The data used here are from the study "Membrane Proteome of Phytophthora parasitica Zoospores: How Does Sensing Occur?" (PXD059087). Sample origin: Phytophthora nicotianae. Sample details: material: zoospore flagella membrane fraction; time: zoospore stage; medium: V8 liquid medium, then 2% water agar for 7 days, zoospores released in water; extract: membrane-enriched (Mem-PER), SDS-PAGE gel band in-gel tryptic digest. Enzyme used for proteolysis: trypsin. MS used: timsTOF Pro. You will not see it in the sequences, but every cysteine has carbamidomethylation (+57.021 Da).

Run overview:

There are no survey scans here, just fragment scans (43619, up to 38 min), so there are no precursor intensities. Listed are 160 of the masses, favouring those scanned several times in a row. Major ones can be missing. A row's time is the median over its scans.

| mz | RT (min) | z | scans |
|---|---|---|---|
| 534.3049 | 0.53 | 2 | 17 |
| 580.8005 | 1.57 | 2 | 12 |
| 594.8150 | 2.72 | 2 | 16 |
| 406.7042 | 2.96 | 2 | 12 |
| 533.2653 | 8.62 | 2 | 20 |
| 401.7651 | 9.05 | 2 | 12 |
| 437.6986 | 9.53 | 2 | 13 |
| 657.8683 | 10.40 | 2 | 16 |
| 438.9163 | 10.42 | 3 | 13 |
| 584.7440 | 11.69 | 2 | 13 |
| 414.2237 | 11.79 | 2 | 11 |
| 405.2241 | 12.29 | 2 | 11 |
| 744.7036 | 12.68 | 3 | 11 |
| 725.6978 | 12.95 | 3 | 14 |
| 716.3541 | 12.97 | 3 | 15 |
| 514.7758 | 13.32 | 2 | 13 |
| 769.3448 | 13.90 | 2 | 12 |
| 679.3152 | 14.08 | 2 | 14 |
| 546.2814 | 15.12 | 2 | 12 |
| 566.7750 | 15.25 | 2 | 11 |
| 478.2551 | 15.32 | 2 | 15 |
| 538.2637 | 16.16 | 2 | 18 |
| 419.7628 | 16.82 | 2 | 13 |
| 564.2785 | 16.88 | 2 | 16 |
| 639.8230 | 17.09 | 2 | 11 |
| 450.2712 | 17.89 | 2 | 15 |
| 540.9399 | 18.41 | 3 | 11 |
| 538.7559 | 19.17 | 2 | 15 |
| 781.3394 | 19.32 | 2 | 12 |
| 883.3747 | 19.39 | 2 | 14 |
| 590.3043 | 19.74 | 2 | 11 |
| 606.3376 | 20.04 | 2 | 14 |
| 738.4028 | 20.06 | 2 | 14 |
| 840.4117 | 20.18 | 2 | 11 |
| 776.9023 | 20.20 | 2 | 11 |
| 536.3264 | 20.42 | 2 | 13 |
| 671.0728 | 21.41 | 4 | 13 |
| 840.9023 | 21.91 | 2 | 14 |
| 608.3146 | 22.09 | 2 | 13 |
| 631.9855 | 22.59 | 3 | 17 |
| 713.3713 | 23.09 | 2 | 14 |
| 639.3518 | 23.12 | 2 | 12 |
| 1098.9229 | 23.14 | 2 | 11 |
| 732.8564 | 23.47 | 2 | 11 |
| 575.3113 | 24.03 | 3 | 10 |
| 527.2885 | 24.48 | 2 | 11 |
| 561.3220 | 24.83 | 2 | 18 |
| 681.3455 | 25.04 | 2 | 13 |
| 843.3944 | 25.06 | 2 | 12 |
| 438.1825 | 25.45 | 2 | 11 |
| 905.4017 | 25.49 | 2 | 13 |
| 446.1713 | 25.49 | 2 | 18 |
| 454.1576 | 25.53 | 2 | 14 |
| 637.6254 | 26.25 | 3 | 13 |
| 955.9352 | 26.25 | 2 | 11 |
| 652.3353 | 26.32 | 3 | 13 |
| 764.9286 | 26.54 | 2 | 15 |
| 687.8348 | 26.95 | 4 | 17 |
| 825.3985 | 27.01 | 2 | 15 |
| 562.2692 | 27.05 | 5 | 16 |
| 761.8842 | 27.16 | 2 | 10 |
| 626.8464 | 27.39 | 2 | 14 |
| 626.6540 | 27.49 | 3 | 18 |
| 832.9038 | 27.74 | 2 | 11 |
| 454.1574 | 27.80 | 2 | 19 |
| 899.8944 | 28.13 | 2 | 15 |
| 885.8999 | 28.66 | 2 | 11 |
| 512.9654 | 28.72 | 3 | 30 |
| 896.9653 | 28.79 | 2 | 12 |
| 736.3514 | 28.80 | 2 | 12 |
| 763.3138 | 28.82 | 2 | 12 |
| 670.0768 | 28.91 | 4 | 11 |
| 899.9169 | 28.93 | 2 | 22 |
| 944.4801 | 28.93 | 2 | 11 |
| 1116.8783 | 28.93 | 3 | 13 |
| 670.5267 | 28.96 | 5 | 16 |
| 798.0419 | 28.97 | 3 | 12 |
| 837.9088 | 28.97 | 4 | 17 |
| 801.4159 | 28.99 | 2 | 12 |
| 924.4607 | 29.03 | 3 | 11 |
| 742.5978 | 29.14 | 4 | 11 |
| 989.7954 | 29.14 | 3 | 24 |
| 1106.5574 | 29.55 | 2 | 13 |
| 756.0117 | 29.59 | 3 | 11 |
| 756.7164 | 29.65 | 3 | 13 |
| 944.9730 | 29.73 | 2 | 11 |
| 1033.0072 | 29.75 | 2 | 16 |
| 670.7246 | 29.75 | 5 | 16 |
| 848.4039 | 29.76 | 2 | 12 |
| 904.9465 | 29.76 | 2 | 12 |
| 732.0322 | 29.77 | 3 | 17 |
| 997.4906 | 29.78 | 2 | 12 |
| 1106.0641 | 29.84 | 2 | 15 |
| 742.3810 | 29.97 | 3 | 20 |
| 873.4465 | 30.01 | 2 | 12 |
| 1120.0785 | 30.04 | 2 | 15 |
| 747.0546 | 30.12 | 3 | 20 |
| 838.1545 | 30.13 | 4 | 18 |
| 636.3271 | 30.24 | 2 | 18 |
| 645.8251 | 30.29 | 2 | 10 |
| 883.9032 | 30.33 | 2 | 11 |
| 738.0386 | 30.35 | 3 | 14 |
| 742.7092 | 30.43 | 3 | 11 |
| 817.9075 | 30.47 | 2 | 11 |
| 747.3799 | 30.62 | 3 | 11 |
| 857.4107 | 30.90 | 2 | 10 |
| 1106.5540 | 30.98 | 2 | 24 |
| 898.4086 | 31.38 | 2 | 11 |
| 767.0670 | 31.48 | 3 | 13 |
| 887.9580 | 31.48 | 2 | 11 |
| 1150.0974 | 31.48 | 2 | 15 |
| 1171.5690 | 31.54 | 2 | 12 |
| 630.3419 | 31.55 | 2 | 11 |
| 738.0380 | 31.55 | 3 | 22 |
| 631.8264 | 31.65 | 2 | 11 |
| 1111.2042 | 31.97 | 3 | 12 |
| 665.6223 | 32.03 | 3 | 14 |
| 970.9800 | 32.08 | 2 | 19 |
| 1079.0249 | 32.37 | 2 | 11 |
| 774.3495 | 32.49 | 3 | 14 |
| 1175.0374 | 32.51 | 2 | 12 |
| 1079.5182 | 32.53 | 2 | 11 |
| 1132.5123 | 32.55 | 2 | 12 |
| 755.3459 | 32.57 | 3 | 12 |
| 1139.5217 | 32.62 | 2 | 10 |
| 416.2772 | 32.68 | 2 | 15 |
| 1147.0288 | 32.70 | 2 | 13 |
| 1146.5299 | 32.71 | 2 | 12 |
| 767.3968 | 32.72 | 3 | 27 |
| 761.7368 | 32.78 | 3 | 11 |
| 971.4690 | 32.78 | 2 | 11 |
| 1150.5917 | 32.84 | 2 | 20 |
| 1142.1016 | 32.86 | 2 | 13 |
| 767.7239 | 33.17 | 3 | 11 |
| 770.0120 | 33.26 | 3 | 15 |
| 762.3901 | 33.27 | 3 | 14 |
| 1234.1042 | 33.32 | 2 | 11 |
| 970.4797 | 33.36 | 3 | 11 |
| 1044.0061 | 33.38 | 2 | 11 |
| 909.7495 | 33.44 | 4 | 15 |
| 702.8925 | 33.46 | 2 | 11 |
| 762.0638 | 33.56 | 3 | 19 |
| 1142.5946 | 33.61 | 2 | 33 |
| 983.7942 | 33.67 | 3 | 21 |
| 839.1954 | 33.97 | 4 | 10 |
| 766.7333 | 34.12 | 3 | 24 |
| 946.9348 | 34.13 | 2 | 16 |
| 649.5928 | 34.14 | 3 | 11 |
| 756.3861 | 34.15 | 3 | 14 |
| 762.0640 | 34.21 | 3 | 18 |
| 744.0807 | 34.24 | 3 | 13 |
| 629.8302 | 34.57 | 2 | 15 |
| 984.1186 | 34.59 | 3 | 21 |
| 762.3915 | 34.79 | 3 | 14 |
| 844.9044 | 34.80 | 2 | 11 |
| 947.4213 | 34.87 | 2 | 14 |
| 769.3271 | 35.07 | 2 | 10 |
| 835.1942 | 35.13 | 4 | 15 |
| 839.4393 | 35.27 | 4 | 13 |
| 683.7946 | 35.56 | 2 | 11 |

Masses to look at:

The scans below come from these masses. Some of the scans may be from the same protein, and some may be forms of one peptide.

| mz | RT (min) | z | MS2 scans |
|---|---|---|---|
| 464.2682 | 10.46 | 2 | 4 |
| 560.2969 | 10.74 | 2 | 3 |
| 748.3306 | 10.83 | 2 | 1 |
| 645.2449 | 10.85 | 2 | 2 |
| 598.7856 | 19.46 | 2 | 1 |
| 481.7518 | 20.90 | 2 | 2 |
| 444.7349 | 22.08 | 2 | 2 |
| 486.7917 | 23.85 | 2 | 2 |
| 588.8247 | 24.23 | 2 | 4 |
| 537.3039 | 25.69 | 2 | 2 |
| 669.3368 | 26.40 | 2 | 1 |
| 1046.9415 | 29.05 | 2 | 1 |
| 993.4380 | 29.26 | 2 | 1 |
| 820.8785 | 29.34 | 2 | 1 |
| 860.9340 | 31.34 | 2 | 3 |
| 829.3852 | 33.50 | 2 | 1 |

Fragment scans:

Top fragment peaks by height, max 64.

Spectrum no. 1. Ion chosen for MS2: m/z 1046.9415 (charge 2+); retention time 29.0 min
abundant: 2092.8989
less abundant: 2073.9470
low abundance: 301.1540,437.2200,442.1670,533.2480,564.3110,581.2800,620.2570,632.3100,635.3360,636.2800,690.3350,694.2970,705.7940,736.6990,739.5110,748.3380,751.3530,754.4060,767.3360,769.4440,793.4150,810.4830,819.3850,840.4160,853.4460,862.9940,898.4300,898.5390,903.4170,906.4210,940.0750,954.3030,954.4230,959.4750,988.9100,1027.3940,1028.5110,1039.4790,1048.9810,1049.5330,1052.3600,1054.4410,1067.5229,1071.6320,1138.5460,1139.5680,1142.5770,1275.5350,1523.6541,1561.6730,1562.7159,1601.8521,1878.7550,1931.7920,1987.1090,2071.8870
Call: TLGTCVCFDGYEGVACQR (confidence 90%)
From: EGF-like domain-containing protein (L915_06198, W2H422)
Fragment annotation: 533.25 (b5); 632.31 (b6); 690.34 (y6); 819.39 (y7); 1039.48 (y9); 1054.44 (b9); 1878.76 (y16); 2092.90 (parent)

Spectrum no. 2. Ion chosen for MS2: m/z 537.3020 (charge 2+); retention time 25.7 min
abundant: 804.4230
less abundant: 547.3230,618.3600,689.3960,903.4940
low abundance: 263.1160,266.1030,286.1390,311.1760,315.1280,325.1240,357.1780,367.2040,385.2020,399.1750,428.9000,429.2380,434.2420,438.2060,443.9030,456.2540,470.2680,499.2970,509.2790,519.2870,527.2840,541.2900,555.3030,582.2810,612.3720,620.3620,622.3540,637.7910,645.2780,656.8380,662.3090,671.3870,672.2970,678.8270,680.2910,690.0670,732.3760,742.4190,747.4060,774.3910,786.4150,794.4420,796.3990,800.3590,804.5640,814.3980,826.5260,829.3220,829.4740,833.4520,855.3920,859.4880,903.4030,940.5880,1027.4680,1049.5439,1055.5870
Call: GLVDAALTASR (confidence 99%)
From: protein disulfide-isomerase (L916_11060, W2IUG1)
Fragment annotation: 286.14 (internal-VDA); 357.18 (internal-VDAA); 367.20 (b4-H2O); 434.24 (y4); 456.25 (b5); 509.28 (b6-H2O); 527.28 (b6); 547.32 (y5); 618.36 (y6); 622.35 (b7-H2O); 671.39 (y7-H2O); 689.40 (y7); 786.42 (y8-H2O); 794.44 (b9-H2O); 804.42 (y8); 903.49 (y9)

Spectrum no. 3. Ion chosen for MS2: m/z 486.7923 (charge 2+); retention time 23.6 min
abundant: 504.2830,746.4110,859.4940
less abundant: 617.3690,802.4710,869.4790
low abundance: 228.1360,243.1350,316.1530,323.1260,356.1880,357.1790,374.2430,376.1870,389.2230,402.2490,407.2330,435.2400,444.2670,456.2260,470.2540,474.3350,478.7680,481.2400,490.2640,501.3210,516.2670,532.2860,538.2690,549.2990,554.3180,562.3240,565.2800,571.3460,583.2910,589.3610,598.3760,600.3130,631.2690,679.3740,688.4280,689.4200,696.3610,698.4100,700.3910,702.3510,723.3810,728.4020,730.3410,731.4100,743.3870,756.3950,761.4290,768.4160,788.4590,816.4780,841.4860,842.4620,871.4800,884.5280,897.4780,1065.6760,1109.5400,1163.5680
Call: LGNVDTILK (confidence 95%)
From: Dynein beta chain, flagellar outer arm (L916_01703, W2JQP4)
Fragment annotation: 316.15 (internal-VDT); 474.34 (y4); 481.24 (b5-H2O); 571.35 (y5-H2O); 589.36 (y5); 688.43 (y6); 696.36 (b7-NH3); 802.47 (y7); 841.49 (y8-H2O); 842.46 (y8-NH3); 859.49 (y8)

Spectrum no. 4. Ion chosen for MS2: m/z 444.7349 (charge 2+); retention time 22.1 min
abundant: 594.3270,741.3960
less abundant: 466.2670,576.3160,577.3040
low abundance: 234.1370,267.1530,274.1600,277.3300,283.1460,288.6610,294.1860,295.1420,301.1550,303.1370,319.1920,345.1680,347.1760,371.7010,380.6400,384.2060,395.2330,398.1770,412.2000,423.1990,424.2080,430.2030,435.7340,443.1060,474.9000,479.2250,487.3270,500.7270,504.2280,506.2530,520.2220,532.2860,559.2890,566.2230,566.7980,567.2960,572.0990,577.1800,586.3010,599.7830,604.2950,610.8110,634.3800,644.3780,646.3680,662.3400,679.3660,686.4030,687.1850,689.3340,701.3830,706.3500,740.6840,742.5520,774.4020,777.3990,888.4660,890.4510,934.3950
Call: FFQATFK (confidence 99%)
From: Ribosome biogenesis protein NOP53 (AM587_10016602, A0A0W8CV90)
Fragment annotation: 267.15 (a2); 288.66 (y5-H2O^2); 294.19 (y2); 295.14 (b2); 395.23 (y3); 423.20 (b3); 435.73 (parent-H2O^2); 466.27 (y4); 576.32 (y5-H2O); 577.30 (y5-NH3); 594.33 (y5); 741.40 (y6); 888.47 (parent)

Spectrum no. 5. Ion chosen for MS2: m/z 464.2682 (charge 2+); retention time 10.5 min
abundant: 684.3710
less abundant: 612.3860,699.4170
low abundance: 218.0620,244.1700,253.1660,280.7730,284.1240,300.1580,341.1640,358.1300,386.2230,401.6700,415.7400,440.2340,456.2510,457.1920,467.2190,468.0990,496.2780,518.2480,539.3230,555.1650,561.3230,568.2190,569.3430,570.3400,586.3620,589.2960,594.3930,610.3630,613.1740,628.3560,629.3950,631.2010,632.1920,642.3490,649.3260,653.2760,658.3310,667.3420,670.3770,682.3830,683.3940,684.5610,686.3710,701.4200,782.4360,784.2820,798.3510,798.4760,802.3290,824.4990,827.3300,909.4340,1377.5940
Call: DIALRDPK (confidence 55%)
From: ADP/ATP translocase (AM587_10010352, W2IDF1), if the peptide is right
Fragment annotation: 244.17 (y2); 300.16 (b3); 569.34 (b5); 610.36 (y5-H2O); 667.34 (b6-NH3); 682.38 (y6-NH3); 684.37 (b6); 699.42 (y6)

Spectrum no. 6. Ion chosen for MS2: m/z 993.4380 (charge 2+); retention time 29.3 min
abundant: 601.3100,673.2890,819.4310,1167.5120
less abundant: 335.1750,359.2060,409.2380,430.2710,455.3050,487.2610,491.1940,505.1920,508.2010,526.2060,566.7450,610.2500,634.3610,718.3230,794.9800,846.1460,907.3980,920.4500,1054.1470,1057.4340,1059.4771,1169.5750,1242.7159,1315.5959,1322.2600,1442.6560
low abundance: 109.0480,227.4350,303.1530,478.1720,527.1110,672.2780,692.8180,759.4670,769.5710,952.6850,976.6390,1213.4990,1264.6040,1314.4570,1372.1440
Call: (pyro)-QTETTGAFSCTFANQPSR (confidence 90%)
From: Ribosome biogenesis protein NOP53 (AM587_10016602, A0A0W8CV90)
Fragment annotation: 359.21 (y3); 487.26 (y4); 526.21 (b5-H2O); 601.31 (y5); 672.28 (b7); 920.45 (y8); 1167.51 (y10); 1442.66 (y13)

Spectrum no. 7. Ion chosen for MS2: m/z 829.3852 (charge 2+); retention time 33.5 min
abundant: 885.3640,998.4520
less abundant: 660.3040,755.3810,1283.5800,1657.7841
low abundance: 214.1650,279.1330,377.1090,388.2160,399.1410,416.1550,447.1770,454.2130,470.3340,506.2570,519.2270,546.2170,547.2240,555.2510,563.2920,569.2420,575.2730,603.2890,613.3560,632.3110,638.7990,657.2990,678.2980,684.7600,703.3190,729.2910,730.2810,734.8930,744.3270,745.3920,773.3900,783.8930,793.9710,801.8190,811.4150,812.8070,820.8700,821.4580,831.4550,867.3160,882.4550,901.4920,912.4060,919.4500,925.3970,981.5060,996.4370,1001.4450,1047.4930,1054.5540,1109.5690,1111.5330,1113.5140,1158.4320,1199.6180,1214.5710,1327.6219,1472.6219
Call: GICDTLIGVCDCFK (confidence 90%)
From: EGF-like domain-containing protein (L915_06198, W2H422)
Fragment annotation: 454.21 (y3); 519.23 (a5); 547.22 (b5); 569.24 (y4); 632.31 (a6); 660.30 (b6); 744.33 (y12^2); 745.39 (a7); 755.38 (b7-H2O); 773.39 (b7); 820.87 (parent-NH3^2); 885.36 (y7); 998.45 (y8); 1111.53 (y9); 1327.62 (y11)

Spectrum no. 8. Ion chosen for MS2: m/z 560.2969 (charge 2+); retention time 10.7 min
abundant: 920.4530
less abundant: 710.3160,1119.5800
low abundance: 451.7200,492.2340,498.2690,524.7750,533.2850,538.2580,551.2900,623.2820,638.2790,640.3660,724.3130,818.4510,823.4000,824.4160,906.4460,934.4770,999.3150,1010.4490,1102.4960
Call: AKPLSFDGER (confidence 99%)
From: protein disulfide-isomerase (L916_11060, W2IUG1)
Fragment annotation: 451.72 (y8-H2O^2); 524.78 (y9^2); 551.29 (parent-H2O^2); 623.28 (y5); 710.32 (y6); 823.40 (y7); 920.45 (y8); 1119.58 (parent)

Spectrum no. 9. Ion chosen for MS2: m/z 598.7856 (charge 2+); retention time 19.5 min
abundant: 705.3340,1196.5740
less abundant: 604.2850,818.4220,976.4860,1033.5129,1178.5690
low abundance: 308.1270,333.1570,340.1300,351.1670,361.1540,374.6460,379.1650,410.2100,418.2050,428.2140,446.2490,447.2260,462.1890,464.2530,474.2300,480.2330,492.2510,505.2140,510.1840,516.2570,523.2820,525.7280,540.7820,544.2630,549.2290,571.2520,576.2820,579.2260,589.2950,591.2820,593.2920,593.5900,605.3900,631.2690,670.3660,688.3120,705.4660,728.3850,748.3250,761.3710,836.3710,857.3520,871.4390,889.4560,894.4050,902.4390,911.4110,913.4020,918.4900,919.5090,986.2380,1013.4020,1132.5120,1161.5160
Call: YGSAITWDQR (confidence 99%)
From: EamA domain-containing protein (L914_11822, W2GKA6)
Fragment annotation: 308.13 (b3); 351.17 (a4); 361.15 (b4-H2O); 379.17 (b4); 418.21 (y3); 464.25 (a5); 474.23 (b5-H2O); 480.23 (y8-NH3^2); 492.25 (b5); 593.29 (b6); 604.29 (y4); 688.31 (y5-NH3); 705.33 (y5); 761.37 (b7-H2O); 818.42 (y6); 871.44 (y7-H2O); 889.46 (y7); 894.41 (b8); 976.49 (y8); 1033.51 (y9); 1196.57 (parent)

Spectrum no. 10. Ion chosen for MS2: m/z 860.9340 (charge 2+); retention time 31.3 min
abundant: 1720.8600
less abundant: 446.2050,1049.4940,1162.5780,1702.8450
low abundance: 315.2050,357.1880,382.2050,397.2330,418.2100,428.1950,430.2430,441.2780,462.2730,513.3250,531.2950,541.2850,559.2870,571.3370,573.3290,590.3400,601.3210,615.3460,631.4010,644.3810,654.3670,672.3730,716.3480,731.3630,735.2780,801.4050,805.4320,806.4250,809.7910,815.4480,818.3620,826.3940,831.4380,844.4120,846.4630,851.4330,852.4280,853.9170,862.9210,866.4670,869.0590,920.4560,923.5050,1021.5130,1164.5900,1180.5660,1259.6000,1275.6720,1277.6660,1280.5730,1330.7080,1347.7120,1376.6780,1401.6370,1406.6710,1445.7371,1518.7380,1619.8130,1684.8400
Call: TTGWILEDSQQFPAK (confidence 99%)
From: EGF-like domain-containing protein (L915_06198, W2H422)
Fragment annotation: 315.21 (y3); 418.21 (a4); 428.20 (b4-H2O); 446.21 (b4); 462.27 (y4); 531.30 (a5); 541.29 (b5-H2O); 559.29 (b5); 590.34 (y5); 644.38 (a6); 654.37 (b6-H2O); 672.37 (b6); 731.36 (y12^2); 801.41 (b7); 805.43 (y7); 852.43 (parent-NH3^2); 920.46 (y8); 1049.49 (y9); 1162.58 (y10); 1259.60 (b11); 1275.67 (y11); 1406.67 (b12); 1518.74 (y13); 1619.81 (y14); 1720.86 (parent)

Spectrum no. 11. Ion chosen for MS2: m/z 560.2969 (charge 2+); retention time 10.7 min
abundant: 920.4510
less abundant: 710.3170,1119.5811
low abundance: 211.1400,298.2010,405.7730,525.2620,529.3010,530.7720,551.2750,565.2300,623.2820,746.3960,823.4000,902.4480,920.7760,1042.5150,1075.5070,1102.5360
The same precursor as scan 8 and at about the same time. Shared peaks include that scan's y5, y6, y7 and y8.
Call: AKPLSFDGER (confidence 90%)
From: protein disulfide-isomerase (L916_11060, W2IUG1)
Fragment annotation: 623.28 (y5); 710.32 (y6); 823.40 (y7); 902.45 (y8-H2O); 920.45 (y8); 1119.58 (parent)

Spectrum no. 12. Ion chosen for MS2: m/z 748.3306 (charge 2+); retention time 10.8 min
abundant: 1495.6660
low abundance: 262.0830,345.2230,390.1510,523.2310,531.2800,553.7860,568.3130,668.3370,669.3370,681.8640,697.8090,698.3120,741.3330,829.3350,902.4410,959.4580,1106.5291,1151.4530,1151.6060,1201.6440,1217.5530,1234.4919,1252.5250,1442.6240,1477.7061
Call: TCQFGYAHADTPK (confidence 90%)
From: EGF-like domain-containing protein (L915_06198, W2H422)
Fragment annotation: 262.08 (b2); 390.15 (b3); 531.28 (y5); 668.34 (y6); 697.81 (y12^2); 902.44 (y8); 959.46 (y9); 1106.53 (y10); 1151.45 (b10); 1217.55 (y11-NH3); 1234.49 (b11-H2O); 1252.53 (b11); 1495.67 (parent)

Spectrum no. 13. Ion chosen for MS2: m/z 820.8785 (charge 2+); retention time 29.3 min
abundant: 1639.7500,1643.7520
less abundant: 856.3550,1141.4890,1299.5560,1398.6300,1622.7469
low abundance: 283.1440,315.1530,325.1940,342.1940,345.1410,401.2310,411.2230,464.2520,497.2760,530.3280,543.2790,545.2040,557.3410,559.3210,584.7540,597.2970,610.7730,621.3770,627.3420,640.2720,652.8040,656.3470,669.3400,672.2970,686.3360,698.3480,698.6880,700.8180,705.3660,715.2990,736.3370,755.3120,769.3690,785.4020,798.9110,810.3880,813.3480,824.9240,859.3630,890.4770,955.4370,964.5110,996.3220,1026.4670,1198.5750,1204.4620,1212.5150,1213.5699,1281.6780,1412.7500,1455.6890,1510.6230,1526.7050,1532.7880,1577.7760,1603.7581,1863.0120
Call: ELVSADAVTDFCEGK (confidence 99%)
From: protein disulfide-isomerase (L916_11060, W2IUG1)
Fragment annotation: 345.14 (internal-SADA); 411.22 (b4-H2O); 597.30 (b6-H2O); 640.27 (y5); 686.34 (b7); 755.31 (y6); 785.40 (b8); 856.36 (y7); 955.44 (y8); 1026.47 (y9); 1141.49 (y10); 1212.52 (y11); 1299.56 (y12); 1398.63 (y13)

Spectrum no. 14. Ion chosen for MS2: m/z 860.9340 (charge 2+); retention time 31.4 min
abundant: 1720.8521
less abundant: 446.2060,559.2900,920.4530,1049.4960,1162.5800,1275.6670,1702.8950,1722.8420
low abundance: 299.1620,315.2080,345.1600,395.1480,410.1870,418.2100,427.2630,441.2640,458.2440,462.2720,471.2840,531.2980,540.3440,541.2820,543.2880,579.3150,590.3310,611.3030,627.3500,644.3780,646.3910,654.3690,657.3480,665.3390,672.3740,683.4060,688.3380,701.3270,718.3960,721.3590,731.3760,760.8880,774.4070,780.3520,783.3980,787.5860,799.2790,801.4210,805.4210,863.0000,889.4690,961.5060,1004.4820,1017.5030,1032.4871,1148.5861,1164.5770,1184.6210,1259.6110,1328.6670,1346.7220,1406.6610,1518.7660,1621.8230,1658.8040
The same precursor as scan 10 and at about the same time. The peaks in common include that scan's y5, y7, y8, y9, y10, y11, y12^2 and y13.
Call: TTGWILEDSQQFPAK (confidence 99%)
From: EGF-like domain-containing protein (L915_06198, W2H422)
Fragment annotation: 315.21 (y3); 345.16 (internal-TGW); 418.21 (a4); 446.21 (b4); 458.24 (internal-TGWI); 462.27 (y4); 531.30 (a5); 541.28 (b5-H2O); 559.29 (b5); 590.33 (y5); 644.38 (a6); 654.37 (b6-H2O); 672.37 (b6); 718.40 (y6); 731.38 (y12^2); 783.40 (b7-H2O); 801.42 (b7); 805.42 (y7); 920.45 (y8); 1049.50 (y9); 1162.58 (y10); 1259.61 (b11); 1275.67 (y11); 1406.66 (b12); 1518.77 (y13); 1720.85 (parent)

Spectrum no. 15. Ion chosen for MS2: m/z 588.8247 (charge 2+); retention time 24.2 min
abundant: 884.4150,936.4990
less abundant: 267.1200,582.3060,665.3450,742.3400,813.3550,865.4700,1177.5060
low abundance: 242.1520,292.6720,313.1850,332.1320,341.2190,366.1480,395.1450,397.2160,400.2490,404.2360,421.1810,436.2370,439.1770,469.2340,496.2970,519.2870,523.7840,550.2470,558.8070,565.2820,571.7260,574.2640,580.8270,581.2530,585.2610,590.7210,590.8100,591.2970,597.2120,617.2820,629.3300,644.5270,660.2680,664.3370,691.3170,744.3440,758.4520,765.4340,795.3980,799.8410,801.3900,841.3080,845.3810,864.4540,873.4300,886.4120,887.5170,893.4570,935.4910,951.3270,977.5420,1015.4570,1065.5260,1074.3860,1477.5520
Call: LQATVVEGFGR (confidence 90%)
From: riboflavin kinase (AM587_10012853, W2HYD6)
Fragment annotation: 242.15 (b2); 313.19 (b3); 436.24 (y4); 664.34 (y6); 864.45 (y8); 935.49 (y9)
Probable co-eluting peptide: YMAACLMYR [z=2] - 366.15 (b3); 582.31 (y4); 597.21 (b5); 742.34 (y5)

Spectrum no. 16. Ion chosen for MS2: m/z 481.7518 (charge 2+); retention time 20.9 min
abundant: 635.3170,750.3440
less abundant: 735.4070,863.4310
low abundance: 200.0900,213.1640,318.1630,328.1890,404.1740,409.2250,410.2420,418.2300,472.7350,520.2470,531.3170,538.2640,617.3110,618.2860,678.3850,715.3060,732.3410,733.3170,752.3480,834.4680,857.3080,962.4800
Call: VLDPESFR (confidence 99%)
From: protein disulfide-isomerase (L916_11060, W2IUG1)
Fragment annotation: 213.16 (b2); 318.16 (y5^2); 328.19 (b3); 409.23 (y3); 520.25 (y4-H2O); 538.26 (y4); 617.31 (y5-H2O); 618.29 (y5-NH3); 635.32 (y5); 732.34 (y6-H2O); 733.32 (y6-NH3); 750.34 (y6); 863.43 (y7)

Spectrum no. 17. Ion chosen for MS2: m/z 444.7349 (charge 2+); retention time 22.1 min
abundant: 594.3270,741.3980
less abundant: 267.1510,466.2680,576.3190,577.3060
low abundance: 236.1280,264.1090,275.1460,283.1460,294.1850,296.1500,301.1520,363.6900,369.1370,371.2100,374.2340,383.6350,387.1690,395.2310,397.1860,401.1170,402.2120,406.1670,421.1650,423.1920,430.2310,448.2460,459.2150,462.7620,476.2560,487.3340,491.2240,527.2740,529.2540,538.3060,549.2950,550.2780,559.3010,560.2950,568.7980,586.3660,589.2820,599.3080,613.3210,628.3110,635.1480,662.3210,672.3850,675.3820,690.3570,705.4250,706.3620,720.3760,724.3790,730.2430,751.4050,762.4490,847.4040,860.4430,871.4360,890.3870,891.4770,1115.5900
The same precursor as scan 4 and at about the same time. The peaks in common include scan 4's y2, y3, y4, y5 and y6.
Call: FFQATFK (confidence 99%)
From: Ribosome biogenesis protein NOP53 (AM587_10016602, A0A0W8CV90)
Fragment annotation: 267.15 (a2); 294.19 (y2); 301.15 (internal-QAT); 395.23 (y3); 466.27 (y4); 576.32 (y5-H2O); 577.31 (y5-NH3); 594.33 (y5); 741.40 (y6)

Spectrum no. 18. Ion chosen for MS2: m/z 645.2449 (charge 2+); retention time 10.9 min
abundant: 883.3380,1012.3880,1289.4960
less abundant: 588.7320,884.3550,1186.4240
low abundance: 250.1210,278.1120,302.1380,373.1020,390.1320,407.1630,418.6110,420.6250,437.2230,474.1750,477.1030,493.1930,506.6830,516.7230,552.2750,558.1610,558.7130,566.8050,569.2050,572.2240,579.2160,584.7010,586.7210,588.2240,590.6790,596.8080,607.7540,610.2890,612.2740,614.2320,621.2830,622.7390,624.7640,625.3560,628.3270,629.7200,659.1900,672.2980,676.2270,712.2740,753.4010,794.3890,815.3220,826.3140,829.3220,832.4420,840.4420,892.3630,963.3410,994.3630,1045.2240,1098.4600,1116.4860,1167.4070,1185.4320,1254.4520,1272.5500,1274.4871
Call: NYEGNDCFDR (confidence 99%)
From: EGF-like domain-containing protein (L915_06198, W2H422)
Fragment annotation: 250.12 (a2); 278.11 (b2); 390.13 (b3-NH3); 407.16 (b3); 437.22 (y3); 506.68 (y8^2); 579.22 (y9-H2O^2); 588.22 (y9^2); 676.23 (b6-NH3); 712.27 (y5); 826.31 (y6); 883.34 (y7); 994.36 (y8-H2O); 1012.39 (y8); 1289.50 (parent)

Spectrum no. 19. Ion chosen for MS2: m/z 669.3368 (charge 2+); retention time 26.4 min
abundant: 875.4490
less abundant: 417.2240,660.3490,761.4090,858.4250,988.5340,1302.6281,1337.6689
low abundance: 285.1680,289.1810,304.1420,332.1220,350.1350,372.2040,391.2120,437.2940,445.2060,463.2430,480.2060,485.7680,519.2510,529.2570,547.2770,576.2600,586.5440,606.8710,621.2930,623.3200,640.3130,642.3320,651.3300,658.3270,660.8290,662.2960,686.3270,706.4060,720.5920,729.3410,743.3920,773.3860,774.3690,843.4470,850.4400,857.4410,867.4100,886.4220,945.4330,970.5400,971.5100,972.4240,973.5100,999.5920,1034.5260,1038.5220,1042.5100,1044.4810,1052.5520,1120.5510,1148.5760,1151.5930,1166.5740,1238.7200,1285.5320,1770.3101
Call: EGYINTLEEAAK (confidence 99%)
From: protein disulfide-isomerase (L916_11060, W2IUG1)
Fragment annotation: 332.12 (b3-H2O); 350.14 (b3); 372.20 (y7-H2O^2); 445.21 (b4-H2O); 485.77 (y9-H2O^2); 529.26 (y5-H2O); 547.28 (y5); 660.35 (y6); 660.83 (parent-NH3^2); 743.39 (y7-H2O); 761.41 (y7); 773.39 (b7-H2O); 774.37 (b7-NH3); 857.44 (y8-H2O); 858.43 (y8-NH3); 875.45 (y8); 971.51 (y9-NH3); 988.53 (y9); 1151.59 (y10); 1337.67 (parent)

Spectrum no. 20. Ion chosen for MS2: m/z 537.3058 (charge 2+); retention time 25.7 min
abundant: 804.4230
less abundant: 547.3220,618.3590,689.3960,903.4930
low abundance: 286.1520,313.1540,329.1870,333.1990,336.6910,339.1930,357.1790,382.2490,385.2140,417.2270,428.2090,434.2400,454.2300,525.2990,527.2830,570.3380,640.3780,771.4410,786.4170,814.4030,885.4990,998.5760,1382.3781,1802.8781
The same precursor as scan 2 and at about the same time. Recurring here: scan 2's b6, y4, y5, y6, y7, y8 and y9.
Call: GLVDAALTASR (confidence 99%)
From: protein disulfide-isomerase (L916_11060, W2IUG1)
Fragment annotation: 336.69 (y7-NH3^2); 357.18 (internal-VDAA); 385.21 (b4); 434.24 (y4); 527.28 (b6); 547.32 (y5); 618.36 (y6); 689.40 (y7); 786.42 (y8-H2O); 804.42 (y8); 903.49 (y9); 998.58 (y10-H2O)

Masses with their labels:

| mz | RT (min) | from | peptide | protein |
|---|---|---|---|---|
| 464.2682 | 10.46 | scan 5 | DIALRDPK (uncertain) | ADP/ATP translocase (W2IDF1), if the peptide is right |
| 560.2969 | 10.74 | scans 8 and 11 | AKPLSFDGER | protein disulfide-isomerase (W2IUG1) |
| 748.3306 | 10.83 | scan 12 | TCQFGYAHADTPK | EGF-like domain-containing protein (W2H422) |
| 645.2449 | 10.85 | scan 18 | NYEGNDCFDR | EGF-like domain-containing protein (W2H422) |
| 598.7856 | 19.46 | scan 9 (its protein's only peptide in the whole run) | YGSAITWDQR | EamA domain-containing protein (W2GKA6) (rests on one peptide) |
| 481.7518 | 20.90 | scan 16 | VLDPESFR | protein disulfide-isomerase (W2IUG1) |
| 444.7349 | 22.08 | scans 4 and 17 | FFQATFK | Ribosome biogenesis protein NOP53 (A0A0W8CV90) |
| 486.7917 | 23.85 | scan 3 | LGNVDTILK | Dynein beta chain, flagellar outer arm (W2JQP4) |
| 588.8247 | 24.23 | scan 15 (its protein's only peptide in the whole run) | LQATVVEGFGR | riboflavin kinase (W2HYD6) (rests on one peptide) |
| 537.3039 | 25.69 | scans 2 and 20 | GLVDAALTASR | protein disulfide-isomerase (W2IUG1) |
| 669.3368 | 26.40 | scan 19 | EGYINTLEEAAK | protein disulfide-isomerase (W2IUG1) |
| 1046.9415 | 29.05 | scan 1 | TLGTCVCFDGYEGVACQR | EGF-like domain-containing protein (W2H422) |
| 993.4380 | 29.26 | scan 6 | (pyro)-QTETTGAFSCTFANQPSR | Ribosome biogenesis protein NOP53 (A0A0W8CV90) |
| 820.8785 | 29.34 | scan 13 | ELVSADAVTDFCEGK | protein disulfide-isomerase (W2IUG1) |
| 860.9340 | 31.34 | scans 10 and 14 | TTGWILEDSQQFPAK | EGF-like domain-containing protein (W2H422) |
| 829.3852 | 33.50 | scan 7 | GICDTLIGVCDCFK | EGF-like domain-containing protein (W2H422) |

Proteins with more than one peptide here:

- Scans 1, 7, 10, 12, 14 and 18: 5 peptides of EGF-like domain-containing protein (L915_06198, W2H422). These scans cover residues 50-72, 83-97, 126-143 and 569-582 of its 597 residues.
- Scans 2, 8, 11, 13, 16, 19 and 20: 5 peptides of protein disulfide-isomerase (L916_11060, W2IUG1). These scans cover residues 30-37, 110-119, 123-133, 284-298 and 318-329 of its 446 residues.
- Scans 4, 6 and 17: 2 peptides of Ribosome biogenesis protein NOP53 (AM587_10016602, A0A0W8CV90). These scans cover residues 700-717 and 768-774 of its 1062 residues.